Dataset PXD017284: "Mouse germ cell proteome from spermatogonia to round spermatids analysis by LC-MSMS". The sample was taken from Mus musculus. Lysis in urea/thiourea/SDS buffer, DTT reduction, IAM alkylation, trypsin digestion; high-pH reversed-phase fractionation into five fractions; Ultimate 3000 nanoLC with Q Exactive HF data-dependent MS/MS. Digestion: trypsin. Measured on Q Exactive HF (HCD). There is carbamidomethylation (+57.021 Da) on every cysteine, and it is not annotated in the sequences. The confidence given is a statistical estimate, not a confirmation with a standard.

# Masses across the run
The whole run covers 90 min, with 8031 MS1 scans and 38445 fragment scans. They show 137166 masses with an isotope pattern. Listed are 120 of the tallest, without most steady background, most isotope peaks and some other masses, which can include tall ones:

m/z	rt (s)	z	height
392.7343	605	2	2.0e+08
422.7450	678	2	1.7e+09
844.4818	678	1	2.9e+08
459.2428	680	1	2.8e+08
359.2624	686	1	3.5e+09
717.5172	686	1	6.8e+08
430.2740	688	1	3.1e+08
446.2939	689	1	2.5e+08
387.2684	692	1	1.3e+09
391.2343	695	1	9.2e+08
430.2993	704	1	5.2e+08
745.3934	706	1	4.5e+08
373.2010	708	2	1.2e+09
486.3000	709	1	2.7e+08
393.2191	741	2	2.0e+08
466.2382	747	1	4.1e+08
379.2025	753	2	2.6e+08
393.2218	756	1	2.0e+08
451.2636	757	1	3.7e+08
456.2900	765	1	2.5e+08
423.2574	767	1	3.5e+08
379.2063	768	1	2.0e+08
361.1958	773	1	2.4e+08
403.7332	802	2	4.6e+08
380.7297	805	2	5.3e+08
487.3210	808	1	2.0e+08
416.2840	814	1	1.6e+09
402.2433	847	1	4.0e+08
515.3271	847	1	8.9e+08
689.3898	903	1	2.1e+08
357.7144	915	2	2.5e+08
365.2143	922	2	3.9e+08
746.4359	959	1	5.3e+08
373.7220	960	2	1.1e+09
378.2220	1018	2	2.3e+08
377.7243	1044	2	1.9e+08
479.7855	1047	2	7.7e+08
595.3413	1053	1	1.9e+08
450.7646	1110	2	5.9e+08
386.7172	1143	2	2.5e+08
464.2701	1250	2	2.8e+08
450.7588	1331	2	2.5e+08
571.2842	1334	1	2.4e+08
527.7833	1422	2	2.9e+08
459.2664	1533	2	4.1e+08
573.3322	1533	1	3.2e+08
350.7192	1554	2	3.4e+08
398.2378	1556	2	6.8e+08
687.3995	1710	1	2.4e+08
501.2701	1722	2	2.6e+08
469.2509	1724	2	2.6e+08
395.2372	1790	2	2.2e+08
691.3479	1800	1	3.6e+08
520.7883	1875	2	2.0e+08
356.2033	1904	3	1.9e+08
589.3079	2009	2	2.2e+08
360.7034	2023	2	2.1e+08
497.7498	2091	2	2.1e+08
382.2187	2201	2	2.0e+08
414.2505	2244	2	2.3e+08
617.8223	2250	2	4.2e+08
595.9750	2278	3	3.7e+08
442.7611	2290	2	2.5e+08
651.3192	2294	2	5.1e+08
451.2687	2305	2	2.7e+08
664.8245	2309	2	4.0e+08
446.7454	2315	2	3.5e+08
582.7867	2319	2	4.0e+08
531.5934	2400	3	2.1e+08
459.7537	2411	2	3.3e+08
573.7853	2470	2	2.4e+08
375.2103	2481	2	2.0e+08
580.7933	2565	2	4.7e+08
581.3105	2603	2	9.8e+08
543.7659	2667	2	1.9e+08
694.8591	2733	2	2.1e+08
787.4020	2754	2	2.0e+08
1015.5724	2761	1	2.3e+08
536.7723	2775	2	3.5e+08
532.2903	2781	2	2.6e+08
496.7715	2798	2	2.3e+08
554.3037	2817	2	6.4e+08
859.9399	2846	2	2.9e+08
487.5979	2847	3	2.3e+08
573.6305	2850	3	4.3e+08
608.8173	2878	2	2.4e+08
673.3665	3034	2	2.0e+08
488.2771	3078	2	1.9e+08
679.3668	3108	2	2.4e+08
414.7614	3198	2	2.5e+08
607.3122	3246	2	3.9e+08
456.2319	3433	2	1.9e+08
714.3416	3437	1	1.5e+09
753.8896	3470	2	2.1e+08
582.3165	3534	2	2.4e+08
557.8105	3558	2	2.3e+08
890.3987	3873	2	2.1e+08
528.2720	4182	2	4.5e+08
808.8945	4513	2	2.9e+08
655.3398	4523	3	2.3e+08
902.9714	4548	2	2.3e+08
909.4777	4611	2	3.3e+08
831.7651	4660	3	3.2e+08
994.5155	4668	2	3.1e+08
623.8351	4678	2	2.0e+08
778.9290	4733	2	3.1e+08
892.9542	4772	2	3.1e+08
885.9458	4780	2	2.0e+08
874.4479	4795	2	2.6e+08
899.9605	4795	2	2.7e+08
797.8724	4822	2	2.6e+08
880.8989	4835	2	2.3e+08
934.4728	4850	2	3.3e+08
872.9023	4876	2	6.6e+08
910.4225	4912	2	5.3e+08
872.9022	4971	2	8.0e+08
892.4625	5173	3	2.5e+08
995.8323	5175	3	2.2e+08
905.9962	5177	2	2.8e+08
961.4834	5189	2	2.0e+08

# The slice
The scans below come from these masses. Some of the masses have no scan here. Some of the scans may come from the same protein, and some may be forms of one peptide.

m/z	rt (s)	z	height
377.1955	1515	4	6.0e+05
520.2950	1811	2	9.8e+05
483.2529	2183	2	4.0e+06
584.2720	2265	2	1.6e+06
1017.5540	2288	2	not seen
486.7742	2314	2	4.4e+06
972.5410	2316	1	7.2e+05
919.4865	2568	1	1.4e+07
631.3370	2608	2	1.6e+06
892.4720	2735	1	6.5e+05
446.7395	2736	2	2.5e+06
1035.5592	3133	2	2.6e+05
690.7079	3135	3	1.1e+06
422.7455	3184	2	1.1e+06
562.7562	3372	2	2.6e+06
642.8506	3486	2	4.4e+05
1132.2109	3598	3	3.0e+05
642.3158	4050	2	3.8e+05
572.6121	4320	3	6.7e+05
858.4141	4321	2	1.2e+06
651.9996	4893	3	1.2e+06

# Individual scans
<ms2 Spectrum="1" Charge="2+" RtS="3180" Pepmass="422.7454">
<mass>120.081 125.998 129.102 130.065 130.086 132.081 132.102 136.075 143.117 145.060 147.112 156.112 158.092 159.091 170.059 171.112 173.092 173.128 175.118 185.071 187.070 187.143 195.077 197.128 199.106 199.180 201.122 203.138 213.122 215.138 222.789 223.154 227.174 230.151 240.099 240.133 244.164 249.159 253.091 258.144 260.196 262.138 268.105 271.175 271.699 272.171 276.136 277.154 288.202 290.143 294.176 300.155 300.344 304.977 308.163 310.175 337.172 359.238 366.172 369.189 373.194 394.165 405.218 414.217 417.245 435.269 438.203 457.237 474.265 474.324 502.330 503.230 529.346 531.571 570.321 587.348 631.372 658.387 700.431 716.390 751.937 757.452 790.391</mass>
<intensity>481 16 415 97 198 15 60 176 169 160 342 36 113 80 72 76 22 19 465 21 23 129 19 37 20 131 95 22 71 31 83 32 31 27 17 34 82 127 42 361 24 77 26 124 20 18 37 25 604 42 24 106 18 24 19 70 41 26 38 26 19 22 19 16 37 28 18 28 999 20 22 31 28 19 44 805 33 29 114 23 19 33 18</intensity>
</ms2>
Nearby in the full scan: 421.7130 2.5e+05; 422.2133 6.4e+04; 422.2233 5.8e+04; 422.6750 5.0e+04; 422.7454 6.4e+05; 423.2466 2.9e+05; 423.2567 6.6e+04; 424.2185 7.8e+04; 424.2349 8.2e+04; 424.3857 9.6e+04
Peptide: SGLLGELR
Certainty: 99%
Source protein: Mitogen-activated protein kinase-binding protein 1 (Mapkbp1, Q6NS57)
Labelled peaks: int. GL-CO (143.117); b2 (145.060); y1-NH3 (158.092); int. GL (171.112); y1 (175.118); int. GE (187.070); int. LL-CO (199.180); int. LL (227.174); a3 (230.151); b3-H2O (240.133); b3 (258.144); y2-NH3 (271.175); y2 (288.202); y5 2+ (294.176); int. LGE (300.155); y3 (417.245); y4-NH3 (457.237); y4 (474.265); y5-NH3 (570.321); y5 (587.348); y6 (700.431); y7 (757.452)

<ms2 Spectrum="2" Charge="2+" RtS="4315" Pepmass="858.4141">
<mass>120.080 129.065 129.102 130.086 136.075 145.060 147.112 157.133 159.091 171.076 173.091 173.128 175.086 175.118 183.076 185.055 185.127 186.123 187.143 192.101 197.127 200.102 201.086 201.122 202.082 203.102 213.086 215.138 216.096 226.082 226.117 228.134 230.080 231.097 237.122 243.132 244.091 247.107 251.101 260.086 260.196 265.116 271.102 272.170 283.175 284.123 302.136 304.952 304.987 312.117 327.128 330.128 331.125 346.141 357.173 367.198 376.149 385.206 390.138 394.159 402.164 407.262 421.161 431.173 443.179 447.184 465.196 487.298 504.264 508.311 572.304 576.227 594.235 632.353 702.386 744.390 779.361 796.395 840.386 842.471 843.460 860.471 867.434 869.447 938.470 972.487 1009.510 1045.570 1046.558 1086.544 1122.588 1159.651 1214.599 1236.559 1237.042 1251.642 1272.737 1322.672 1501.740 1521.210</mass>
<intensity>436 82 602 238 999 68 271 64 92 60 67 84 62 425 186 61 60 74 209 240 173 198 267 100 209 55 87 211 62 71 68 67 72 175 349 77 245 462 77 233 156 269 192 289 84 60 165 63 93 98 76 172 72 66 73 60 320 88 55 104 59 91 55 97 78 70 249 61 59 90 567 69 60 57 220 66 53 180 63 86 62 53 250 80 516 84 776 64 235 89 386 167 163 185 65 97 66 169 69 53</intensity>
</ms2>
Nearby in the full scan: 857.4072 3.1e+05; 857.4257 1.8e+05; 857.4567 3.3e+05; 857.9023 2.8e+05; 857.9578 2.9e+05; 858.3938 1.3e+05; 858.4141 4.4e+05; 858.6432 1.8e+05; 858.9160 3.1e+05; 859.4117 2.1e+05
Peptide: YTEAEIAAACQTFLK
Certainty: 99%
Source protein: Alpha-ketoglutarate-dependent dioxygenase FTO (Fto, Q8BGW1)
Labelled peaks: imm F (120.080); y1-H2O (129.102); y1-NH3 (130.086); imm Y (136.075); y1 (147.112); int. IA-CO (157.133); int. EA-CO (173.091); int. EA-H2O (183.076); int. IA (185.127); int. EA (201.086); int. TE-CO (203.102); int. TE-H2O (213.086); int. EI-CO (215.138); int. TE (231.097); a2 (237.122); int. EI (243.132); b2-H2O (247.107); y2 (260.196); b2 (265.116); int. TEA-H2O (284.123); int. TEA (302.136); int. EAE-H2O (312.117); int. EAE (330.128); b3-H2O (376.149); int. AEIA (385.206); b3 (394.159); y3 (407.262); int. TEAE (431.173); b4-H2O (447.184); b4 (465.196); y4 (508.311); b5-H2O (576.227); b5 (594.235); y6-NH3 (779.361); y6 (796.395); y7 (867.434); y8 (938.470); y9 (1009.510); y10 (1122.588); y11 (1251.642); y12 (1322.672)

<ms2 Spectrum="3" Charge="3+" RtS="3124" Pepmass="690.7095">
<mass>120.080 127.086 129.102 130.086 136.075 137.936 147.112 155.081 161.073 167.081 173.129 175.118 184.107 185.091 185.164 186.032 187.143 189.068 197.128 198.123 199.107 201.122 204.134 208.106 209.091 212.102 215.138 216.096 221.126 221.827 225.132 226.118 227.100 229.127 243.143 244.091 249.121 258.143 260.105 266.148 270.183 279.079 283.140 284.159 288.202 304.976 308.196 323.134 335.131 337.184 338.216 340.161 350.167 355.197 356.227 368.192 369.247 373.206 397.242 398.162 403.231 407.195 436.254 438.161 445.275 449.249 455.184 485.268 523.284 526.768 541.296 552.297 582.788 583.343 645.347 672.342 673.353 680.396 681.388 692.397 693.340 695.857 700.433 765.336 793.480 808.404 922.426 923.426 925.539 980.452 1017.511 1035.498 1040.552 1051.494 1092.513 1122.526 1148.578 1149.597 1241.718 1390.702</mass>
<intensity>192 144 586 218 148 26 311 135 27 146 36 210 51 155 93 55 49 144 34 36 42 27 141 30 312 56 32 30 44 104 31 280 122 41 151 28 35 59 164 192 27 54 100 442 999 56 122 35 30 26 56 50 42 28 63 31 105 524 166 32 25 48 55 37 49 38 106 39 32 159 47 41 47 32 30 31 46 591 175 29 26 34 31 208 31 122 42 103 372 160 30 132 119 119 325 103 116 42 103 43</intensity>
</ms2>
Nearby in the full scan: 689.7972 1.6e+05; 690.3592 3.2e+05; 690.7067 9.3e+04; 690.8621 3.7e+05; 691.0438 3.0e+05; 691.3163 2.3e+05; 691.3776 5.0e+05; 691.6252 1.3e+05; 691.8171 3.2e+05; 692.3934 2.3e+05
Peptide: NKLEESQPTHLIPPLPEK
Certainty: 99%
Source protein: Sorting nexin-30 (Snx30, Q8CE50)
Labelled peaks: y1-H2O (129.102); y1-NH3 (130.086); y1 (147.112); b2-H2O (225.132); b2-NH3 (226.118); b2 (243.143); y2-H2O (258.143); int. IPP (308.196); b3-H2O (338.216); y3-H2O (355.197); b3 (356.227); y3 (373.206); y7 2+ (397.242); y8-NH3 2+ (445.275); int. PTHL (449.249); b4 (485.268); b10 2+ (582.788); y5 (583.343); y6 (680.396); b12 2+ (695.857); y7 (793.480); y11 (1241.718); b12 (1390.702)

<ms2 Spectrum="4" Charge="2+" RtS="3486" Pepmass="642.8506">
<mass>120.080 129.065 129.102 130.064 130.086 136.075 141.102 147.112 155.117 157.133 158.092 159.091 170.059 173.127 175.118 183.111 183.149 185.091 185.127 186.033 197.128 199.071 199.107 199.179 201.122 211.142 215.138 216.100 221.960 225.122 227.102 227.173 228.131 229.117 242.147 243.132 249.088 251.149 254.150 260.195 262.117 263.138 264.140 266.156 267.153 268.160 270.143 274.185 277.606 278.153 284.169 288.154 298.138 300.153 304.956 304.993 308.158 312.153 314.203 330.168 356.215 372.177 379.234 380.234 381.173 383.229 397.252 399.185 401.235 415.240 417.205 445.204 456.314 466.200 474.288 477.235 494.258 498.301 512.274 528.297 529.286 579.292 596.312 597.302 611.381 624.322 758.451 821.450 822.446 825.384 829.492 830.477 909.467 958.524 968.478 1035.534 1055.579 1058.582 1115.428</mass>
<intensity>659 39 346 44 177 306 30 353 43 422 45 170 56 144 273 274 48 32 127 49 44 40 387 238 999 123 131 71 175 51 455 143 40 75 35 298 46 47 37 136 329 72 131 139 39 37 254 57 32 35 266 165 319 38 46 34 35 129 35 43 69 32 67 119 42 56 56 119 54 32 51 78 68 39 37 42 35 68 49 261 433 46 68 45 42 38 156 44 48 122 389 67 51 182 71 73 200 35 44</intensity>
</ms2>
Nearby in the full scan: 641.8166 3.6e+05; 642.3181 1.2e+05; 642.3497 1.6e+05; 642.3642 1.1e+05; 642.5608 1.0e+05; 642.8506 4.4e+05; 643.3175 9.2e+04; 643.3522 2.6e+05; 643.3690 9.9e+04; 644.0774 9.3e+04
Peptide: EVPEAFLTLHK with an M+1 precursor
Certainty: 99%
Source protein: Alpha-ketoglutarate-dependent dioxygenase FTO (Fto, Q8BGW1)
Labelled peaks: imm F (120.080); y1-H2O (129.102); y1-NH3 (130.086); y1 (147.112); a2 (201.122); b2 (229.117); y2 (284.169); int. PEA (298.138); b3-H2O (308.158); y3-NH3 (380.234); y3 (397.252); y7 2+ (415.240); int. PEAF (445.204); y4 (498.301); y9 2+ (528.297); y5 (611.381); y6 (758.451); y7 (829.492); y8 (958.524); y9 (1055.579)

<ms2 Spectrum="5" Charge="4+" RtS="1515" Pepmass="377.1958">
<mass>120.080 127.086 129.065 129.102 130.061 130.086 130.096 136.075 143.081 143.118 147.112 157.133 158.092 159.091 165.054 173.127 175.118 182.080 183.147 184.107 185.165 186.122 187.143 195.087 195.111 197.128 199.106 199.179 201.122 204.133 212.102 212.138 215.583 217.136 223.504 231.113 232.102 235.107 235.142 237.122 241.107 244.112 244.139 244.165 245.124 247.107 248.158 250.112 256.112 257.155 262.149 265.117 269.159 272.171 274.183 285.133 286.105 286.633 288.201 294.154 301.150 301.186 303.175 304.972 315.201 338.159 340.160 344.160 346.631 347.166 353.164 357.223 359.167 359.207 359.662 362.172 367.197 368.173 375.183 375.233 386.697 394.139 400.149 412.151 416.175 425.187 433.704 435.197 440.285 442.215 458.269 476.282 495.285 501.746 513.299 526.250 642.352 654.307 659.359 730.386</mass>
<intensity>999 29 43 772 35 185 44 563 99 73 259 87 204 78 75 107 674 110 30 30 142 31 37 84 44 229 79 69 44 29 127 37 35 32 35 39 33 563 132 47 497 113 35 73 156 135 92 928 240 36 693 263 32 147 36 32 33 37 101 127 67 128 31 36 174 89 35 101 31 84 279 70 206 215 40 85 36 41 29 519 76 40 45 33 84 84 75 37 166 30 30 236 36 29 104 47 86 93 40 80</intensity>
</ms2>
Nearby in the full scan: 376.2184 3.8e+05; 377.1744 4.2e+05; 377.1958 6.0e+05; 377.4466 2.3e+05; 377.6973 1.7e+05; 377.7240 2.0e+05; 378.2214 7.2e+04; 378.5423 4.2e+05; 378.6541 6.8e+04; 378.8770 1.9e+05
Peptide: KDGKDPNQFTISR
Certainty: 99%
Source protein: Homeobox protein TGIF2 (Tgif2, Q8C0Y1) (or a close relative)
Labelled peaks: imm F (120.080); y1-NH3 (158.092); y1 (175.118); y2-H2O (244.139); y2-NH3 (245.124); y2 (262.149); b3 (301.150); y5-H2O 2+ (303.175); int. PNQ (340.160); y3-H2O (357.223); y6-H2O 2+ (367.197); y3 (375.233); int. DGKD (416.175); b8-NH3 2+ (433.704); b8 2+ (442.215); y4-H2O (458.269); y4 (476.282)

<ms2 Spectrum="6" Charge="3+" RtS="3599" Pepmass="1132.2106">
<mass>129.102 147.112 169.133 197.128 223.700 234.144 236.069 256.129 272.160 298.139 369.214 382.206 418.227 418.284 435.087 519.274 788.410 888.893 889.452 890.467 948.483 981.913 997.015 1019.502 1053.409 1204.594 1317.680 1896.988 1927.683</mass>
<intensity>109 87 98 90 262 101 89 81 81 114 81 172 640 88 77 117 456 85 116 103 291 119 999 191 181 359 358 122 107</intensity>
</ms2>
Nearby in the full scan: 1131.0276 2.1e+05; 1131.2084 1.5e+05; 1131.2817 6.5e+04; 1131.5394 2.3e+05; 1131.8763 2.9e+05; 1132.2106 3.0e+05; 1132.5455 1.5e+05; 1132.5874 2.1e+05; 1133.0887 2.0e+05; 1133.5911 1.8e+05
Peptide: EQFMENHHPGNSATPVANIISVETPTTAPSSK with an M+3 precursor
Certainty: 85%
Source protein: RWD domain-containing protein 4 (Rwdd4, Q9CPR1)
Labelled peaks: y1-H2O (129.102); y1 (147.112); int. PV-CO (169.133); int. PV (197.128); y2 (234.144); int. APS (256.129); int. PVAN (382.206); y4 (418.227); y8 (788.410); b16 2+ (888.893); y9 (889.452); y19-NH3 2+ (948.483); b8 (1053.409); y12 (1204.594); y13 (1317.680)

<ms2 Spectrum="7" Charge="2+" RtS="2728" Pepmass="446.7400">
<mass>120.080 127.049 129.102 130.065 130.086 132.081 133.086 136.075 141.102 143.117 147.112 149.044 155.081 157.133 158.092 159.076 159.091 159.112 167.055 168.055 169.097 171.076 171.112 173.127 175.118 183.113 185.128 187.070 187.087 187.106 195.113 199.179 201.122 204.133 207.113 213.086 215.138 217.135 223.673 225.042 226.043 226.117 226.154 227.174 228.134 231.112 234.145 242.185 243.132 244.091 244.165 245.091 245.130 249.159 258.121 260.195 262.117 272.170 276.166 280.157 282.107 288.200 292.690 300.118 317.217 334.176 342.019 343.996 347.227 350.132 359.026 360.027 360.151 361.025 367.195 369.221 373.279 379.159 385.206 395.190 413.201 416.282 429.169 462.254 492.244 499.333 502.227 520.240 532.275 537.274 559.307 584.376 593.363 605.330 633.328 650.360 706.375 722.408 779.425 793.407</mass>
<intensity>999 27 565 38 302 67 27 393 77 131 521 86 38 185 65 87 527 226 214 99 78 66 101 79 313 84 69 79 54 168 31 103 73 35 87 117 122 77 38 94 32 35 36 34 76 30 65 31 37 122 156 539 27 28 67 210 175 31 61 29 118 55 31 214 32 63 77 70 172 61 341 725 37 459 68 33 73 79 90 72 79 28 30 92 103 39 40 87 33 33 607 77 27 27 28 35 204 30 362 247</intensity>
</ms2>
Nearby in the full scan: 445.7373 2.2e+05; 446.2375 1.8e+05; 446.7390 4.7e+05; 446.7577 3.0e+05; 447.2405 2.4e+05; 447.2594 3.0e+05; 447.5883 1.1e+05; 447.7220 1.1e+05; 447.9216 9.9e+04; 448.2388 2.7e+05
Peptide: VSFPDSIK
Certainty: 99%
Source protein: Germinal-center associated nuclear protein (Mcm3ap, Q9WUU9)
Labelled peaks: imm F (120.080); y1-H2O (129.102); y1-NH3 (130.086); y1 (147.112); a2 (159.112); b2-H2O (169.097); b2 (187.106); y2-H2O (242.185); y2 (260.195); y5 2+ (280.157); int. PDS-H2O (282.107); int. PDS (300.118); b3 (334.176); y3 (347.227); int. FPD (360.151); int. PDSI (413.201); y4 (462.254); y5 (559.307); y6 (706.375); y7 (793.407)

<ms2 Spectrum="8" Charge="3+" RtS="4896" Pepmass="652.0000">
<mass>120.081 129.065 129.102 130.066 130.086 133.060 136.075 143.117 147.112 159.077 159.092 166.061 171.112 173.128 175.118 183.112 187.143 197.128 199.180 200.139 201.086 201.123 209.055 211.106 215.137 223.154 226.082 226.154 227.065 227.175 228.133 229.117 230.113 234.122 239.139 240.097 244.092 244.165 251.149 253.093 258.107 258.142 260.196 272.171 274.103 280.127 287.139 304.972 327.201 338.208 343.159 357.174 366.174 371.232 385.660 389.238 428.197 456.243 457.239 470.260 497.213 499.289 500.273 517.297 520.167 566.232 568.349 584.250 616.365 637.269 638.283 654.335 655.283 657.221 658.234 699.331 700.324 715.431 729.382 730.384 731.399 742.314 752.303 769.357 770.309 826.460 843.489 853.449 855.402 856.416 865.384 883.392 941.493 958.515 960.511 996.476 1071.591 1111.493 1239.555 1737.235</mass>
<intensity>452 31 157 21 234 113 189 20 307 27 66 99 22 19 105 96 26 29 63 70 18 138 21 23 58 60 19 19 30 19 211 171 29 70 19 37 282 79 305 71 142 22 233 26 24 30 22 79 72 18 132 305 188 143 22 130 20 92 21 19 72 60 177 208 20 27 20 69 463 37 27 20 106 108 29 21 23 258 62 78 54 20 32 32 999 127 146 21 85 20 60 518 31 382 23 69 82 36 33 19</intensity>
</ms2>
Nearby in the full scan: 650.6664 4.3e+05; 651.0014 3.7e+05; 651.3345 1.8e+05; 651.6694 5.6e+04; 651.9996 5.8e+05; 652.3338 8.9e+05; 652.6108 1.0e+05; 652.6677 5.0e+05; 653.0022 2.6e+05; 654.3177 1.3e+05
Peptide: IHDMSADILDQVVQEIK
Certainty: 99%
Source protein: SCAN domain containing 3 (Zbed5, B2RPU8)
Labelled peaks: y1-H2O (129.102); y1-NH3 (130.086); y1 (147.112); int. SA (159.077); int. IL-CO (199.180); int. QV-CO (200.139); int. DI-CO (201.123); a2 (223.154); int. IL (227.175); int. QV (228.133); int. DI (229.117); int. QE-CO (230.113); int. QE-H2O (240.097); int. DQ (244.092); b2 (251.149); int. HD (253.093); int. QE (258.107); y2 (260.196); int. SAD (274.103); int. QVV (327.201); int. DQV (343.159); int. LDQ (357.174); b3 (366.174); y3-H2O (371.232); b7 2+ (385.660); y3 (389.238); int. LDQV (456.243); int. ILDQ (470.260); b4 (497.213); y4-H2O (499.289); y4-NH3 (500.273); y4 (517.297); b5-H2O (566.232); b5 (584.250); y5 (616.365); b6-H2O (637.269); b6 (655.283); y6 (715.431); y13 2+ (729.382); a7 (742.314); b7-H2O (752.303); b7 (770.309); y7-NH3 (826.460); y7 (843.489); a8 (855.402); b8-H2O (865.384); b8 (883.392); y8-NH3 (941.493); y8 (958.515); b9 (996.476); y9 (1071.591); b10 (1111.493); b11 (1239.555)

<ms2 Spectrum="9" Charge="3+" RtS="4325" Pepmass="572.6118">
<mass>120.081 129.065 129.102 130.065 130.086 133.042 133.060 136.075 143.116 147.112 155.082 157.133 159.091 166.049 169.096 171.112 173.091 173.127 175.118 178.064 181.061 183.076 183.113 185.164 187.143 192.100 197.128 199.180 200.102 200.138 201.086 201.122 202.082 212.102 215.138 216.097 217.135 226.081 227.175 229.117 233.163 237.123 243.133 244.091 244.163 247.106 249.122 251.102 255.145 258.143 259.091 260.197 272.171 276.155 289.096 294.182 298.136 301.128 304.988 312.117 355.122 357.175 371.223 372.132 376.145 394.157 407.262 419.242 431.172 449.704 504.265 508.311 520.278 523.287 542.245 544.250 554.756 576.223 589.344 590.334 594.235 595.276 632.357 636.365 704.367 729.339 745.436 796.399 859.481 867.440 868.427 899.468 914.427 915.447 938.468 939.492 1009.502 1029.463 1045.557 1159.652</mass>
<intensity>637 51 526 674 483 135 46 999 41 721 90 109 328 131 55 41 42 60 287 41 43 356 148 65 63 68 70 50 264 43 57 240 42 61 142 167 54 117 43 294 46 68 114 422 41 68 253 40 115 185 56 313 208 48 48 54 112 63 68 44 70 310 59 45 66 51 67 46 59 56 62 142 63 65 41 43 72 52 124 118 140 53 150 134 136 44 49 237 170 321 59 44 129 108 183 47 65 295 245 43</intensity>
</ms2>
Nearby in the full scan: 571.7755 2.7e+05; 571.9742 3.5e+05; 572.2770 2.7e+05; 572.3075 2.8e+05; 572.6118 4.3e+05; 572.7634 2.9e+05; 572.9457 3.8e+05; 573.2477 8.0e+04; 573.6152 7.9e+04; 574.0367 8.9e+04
Same neutral mass as scan 2, at another charge and at about the same time. Recurring here: scan 2's y1, y2, y3, y4, y6, y7, y8 and y9.
Peptide: YTEAEIAAACQTFLK
Certainty: 99%
Source protein: Alpha-ketoglutarate-dependent dioxygenase FTO (Fto, Q8BGW1)
Labelled peaks: imm F (120.081); y1-H2O (129.102); y1-NH3 (130.086); imm C(cam) (133.042); imm Y (136.075); y1 (147.112); a2 (237.123); b2-H2O (247.106); y2 (260.197); b3-H2O (376.145); b3 (394.157); y3 (407.262); int. TEAE (431.172); y4 (508.311); b5-H2O (576.223); b5 (594.235); y5 (636.365); y6 (796.399); y7 (867.440); y8 (938.468); y9 (1009.502)
Likely interfering peptide: AQNELIWNIKDELK, charge 3, m/z 571.97; its peaks: b2 (200.102); y4 (504.265); y5 (632.357); y6 (745.436); y7 (859.481); y8 (1045.557)

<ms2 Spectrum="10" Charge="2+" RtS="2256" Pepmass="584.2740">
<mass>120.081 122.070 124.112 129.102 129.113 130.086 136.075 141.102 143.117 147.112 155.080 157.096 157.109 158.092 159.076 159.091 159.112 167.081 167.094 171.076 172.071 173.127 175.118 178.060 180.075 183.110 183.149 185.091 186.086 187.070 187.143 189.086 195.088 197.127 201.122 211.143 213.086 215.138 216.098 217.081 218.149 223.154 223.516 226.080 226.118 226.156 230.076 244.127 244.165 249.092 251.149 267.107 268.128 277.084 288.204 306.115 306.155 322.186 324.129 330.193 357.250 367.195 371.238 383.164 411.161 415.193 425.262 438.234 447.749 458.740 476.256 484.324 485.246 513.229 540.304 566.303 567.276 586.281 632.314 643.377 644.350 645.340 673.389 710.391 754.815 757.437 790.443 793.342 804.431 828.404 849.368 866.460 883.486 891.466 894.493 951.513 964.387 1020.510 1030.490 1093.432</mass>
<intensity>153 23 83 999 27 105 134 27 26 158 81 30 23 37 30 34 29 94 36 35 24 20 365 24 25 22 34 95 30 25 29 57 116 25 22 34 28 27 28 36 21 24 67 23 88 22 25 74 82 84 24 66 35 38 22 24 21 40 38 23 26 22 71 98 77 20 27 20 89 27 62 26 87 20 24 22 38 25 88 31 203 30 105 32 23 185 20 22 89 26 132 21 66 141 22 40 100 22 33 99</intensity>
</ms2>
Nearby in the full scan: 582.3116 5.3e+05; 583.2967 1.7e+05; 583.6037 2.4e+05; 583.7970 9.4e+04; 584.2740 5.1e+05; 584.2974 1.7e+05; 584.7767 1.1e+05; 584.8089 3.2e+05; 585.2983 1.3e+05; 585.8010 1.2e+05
Peptide: M[+15.9949]ESMTNAVLR
Certainty: 90%
Source protein: Alpha-ketoglutarate-dependent dioxygenase FTO (Fto, Q8BGW1)
Labelled peaks: imm R (129.113); y1-H2O (157.109); y1-NH3 (158.092); y1 (175.118); b2-CH4SO (213.086); a2 (249.092); b2 (277.084); y2 (288.204); y6 (673.389); y7 (804.431); y8 (891.466); y9 (1020.510)
Likely interfering peptide: IKGNDKEDGCFYFR, charge 3, m/z 583.60; its peaks: y2 (322.186); y3 (485.246); y4 (632.314); y6 (849.368); y7 (964.387); y8 (1093.432)

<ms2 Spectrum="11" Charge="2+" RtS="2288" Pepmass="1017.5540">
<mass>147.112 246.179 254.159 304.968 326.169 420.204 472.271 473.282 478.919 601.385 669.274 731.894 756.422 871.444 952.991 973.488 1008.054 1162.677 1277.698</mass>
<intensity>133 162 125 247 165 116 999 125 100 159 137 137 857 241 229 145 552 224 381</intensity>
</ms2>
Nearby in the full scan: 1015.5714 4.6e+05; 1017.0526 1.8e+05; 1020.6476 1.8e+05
Peptide: RPLRPQVVTDDGQVPEVK with an M+1 precursor
Certainty: 90%
Source protein: Adipocyte plasma membrane-associated protein (Apmap, Q9D7N9)
Labelled peaks: y1 (147.112); y2 (246.179); b2 (254.159); int. VPE (326.169); y4 (472.271); b13 2+ (731.894); y7 (756.422); y8 (871.444); parent-H2O 2+ (1008.054); b10 (1162.677); b11 (1277.698)

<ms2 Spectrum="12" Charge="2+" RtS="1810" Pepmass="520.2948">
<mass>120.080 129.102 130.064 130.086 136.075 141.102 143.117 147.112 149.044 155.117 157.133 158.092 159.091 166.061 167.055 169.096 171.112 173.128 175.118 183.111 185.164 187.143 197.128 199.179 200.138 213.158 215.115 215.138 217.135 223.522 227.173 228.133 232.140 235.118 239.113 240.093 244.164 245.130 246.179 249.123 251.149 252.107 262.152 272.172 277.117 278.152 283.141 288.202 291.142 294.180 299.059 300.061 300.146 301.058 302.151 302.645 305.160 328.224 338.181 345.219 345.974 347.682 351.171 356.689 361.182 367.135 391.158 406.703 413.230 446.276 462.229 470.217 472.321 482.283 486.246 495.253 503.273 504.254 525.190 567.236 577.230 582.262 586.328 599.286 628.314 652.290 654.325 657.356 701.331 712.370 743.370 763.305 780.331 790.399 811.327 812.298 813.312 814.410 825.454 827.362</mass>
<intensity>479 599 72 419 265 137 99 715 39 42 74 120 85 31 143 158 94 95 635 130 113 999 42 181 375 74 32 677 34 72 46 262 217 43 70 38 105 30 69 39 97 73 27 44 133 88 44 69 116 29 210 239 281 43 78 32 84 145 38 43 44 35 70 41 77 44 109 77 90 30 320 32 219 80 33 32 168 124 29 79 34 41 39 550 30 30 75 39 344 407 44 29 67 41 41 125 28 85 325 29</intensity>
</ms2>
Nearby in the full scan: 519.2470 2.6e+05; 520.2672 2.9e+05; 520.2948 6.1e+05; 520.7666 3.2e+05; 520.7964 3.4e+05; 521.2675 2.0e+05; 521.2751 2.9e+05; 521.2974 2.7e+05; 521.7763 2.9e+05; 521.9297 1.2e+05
Peptide: TLLLHTEGR
Certainty: 99%
Source protein: SCAN domain containing 3 (Zbed5, B2RPU8)
Labelled peaks: y1-NH3 (158.092); y1 (175.118); a2 (187.143); b2-H2O (197.128); y2-NH3 (215.115); b2 (215.138); y2 (232.140); y5-H2O 2+ (291.142); y5 2+ (300.146); b3 (328.224); y6-H2O 2+ (347.682); y6 2+ (356.689); y3 (361.182); y7 2+ (413.230); y4 (462.229); y5-NH3 (582.262); y5 (599.286); y6 (712.370); y7 (825.454)

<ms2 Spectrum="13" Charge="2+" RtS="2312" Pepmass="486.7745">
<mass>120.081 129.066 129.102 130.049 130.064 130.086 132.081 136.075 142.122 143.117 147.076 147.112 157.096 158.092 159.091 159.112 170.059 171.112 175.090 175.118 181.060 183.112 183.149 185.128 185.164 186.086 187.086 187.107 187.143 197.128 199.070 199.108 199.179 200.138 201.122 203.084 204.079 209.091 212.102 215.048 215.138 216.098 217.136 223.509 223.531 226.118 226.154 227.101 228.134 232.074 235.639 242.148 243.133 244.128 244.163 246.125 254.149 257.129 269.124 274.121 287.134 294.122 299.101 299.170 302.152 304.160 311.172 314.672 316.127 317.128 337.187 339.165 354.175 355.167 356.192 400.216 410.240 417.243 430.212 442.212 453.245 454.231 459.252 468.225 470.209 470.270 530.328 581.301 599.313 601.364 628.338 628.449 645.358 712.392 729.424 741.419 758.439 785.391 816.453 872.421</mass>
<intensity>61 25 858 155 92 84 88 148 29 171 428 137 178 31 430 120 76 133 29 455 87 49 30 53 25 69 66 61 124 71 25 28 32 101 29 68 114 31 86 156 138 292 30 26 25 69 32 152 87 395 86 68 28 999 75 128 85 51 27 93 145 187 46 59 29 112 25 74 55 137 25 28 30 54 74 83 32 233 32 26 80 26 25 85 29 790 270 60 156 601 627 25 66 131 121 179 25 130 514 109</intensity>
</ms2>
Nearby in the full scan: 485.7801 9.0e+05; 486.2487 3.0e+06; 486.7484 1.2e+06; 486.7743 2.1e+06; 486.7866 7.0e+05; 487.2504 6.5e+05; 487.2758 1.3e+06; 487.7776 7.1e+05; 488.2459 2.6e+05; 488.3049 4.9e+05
Peptide: GVSQALLER
Certainty: 99%
Source protein: DNA replication factor Cdt1 (Cdt1, Q8R4E9)
Labelled peaks: a2 (129.102); b2 (157.096); y1-NH3 (158.092); y1 (175.118); b3-H2O (226.118); b3 (244.128); y2-NH3 (287.134); y2 (304.160); b4-H2O (354.175); y3-NH3 (400.216); y3 (417.243); y4 (530.328); y5 (601.364); y6-NH3 (712.392); y6 (729.424); y7 (816.453)

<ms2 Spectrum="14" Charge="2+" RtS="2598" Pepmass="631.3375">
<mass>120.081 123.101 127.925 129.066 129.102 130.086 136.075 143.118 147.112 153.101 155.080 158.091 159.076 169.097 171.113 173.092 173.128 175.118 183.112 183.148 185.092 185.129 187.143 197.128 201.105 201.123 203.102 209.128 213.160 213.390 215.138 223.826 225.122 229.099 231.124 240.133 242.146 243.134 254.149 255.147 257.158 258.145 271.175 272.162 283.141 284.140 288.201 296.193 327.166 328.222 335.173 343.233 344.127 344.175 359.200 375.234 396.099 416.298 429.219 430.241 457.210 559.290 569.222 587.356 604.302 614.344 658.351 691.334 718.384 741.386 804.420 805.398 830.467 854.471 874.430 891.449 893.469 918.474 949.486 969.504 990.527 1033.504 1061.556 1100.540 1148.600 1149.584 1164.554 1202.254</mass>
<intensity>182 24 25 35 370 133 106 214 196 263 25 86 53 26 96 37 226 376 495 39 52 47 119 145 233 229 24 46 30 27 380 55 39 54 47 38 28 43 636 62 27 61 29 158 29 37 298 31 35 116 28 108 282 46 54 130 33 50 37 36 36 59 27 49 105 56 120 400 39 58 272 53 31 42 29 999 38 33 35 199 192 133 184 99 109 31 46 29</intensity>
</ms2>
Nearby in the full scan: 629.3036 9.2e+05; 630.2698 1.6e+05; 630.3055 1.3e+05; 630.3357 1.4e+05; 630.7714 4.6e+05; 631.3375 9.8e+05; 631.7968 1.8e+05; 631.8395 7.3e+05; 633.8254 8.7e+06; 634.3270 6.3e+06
Peptide: LSAVSLSNDTVR
Certainty: 99%
Source protein: SCAN domain containing 3 (Zbed5, B2RPU8)
Labelled peaks: int. AV-CO (143.118); y1-NH3 (158.091); int. SA (159.076); int. AV (171.113); a2 (173.128); y1 (175.118); b2-H2O (183.112); b2 (201.123); int. SAV-H2O (240.133); b3-H2O (254.149); y2-NH3 (257.158); int. SAV (258.145); b3 (272.162); y3 (375.234); y5 (604.302); y6 (691.334); y7 (804.420); y8-NH3 (874.430); y8 (891.449); y9 (990.527); y10 (1061.556); y11 (1148.600)

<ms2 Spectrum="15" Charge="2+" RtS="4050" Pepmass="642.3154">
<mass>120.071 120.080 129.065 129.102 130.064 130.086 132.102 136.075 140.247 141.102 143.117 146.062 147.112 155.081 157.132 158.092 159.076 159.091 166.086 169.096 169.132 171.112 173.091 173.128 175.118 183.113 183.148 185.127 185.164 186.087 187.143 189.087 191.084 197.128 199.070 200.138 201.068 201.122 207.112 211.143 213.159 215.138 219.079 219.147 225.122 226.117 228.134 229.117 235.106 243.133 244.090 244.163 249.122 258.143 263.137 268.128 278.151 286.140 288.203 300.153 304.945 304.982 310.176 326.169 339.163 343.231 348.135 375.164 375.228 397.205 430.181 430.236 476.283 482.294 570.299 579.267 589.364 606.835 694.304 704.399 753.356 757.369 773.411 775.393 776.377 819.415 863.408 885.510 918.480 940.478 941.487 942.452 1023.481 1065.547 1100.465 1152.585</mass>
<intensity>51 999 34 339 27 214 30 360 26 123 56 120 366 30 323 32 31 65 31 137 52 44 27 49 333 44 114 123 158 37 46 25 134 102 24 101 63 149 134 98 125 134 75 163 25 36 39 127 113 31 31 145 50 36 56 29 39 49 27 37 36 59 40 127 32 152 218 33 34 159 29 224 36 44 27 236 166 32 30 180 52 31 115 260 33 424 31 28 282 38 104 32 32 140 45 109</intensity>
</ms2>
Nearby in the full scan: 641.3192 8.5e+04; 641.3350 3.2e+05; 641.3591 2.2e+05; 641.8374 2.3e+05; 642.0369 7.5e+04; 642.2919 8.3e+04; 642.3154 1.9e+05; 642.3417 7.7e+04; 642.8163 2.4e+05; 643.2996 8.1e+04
Peptide: MSFVN[+0.9840]DLTVTR
Certainty: 99%
Source protein: Adipocyte plasma membrane-associated protein (Apmap, Q9D7N9)
Labelled peaks: imm F (120.080); y1-NH3 (158.092); y1 (175.118); a2 (191.084); b2-H2O (201.068); b2 (219.079); b3-H2O (348.135); y3 (375.228); y4 (476.283); y5 (589.364); y6 (704.399); y7 (819.415); y8 (918.480); y9 (1065.547); y10 (1152.585)

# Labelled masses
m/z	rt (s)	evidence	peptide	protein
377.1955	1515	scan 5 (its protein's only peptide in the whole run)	KDGKDPNQFTISR	Tgif2 (or a close relative) (rests on one peptide)
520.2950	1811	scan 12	TLLLHTEGR	Zbed5
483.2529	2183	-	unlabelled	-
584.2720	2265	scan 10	M[+15.9949]ESMTNAVLR	Fto
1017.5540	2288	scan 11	RPLRPQVVTDDGQVPEVK with an M+1 precursor	Apmap
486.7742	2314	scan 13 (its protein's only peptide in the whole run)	GVSQALLER	Cdt1 (rests on one peptide)
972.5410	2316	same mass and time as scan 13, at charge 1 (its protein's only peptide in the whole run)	GVSQALLER	Cdt1 (rests on one peptide)
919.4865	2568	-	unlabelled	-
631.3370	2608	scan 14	LSAVSLSNDTVR	Zbed5
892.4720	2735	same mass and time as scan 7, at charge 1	VSFPDSIK	Mcm3ap
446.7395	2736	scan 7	VSFPDSIK	Mcm3ap
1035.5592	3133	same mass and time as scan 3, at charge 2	NKLEESQPTHLIPPLPEK	Snx30
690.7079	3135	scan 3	NKLEESQPTHLIPPLPEK	Snx30
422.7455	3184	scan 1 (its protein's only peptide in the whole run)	SGLLGELR	Mapkbp1 (rests on one peptide)
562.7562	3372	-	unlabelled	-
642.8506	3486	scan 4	EVPEAFLTLHK with an M+1 precursor	Fto
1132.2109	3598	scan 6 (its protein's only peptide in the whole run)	EQFMENHHPGNSATPVANIISVETPTTAPSSK with an M+3 precursor	Rwdd4 (rests on one peptide)
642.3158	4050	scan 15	MSFVN[+0.9840]DLTVTR	Apmap
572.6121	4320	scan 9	YTEAEIAAACQTFLK	Fto
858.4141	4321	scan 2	YTEAEIAAACQTFLK	Fto
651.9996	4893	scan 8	IHDMSADILDQVVQEIK	Zbed5

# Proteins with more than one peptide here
- Scans 2, 4, 9 and 10: 3 peptides of Alpha-ketoglutarate-dependent dioxygenase FTO (Fto, Q8BGW1). These scans cover residues 64-74, 127-141 and 407-416 of its 502 residues.
- Scans 8, 12 and 14: 3 peptides of SCAN domain containing 3 (Zbed5, B2RPU8). These scans cover residues 297-308, 311-327 and 486-494 of its 756 residues.
- Scans 11 and 15: 2 peptides of Adipocyte plasma membrane-associated protein (Apmap, Q9D7N9). These scans cover residues 11-28 and 196-206 of its 415 residues.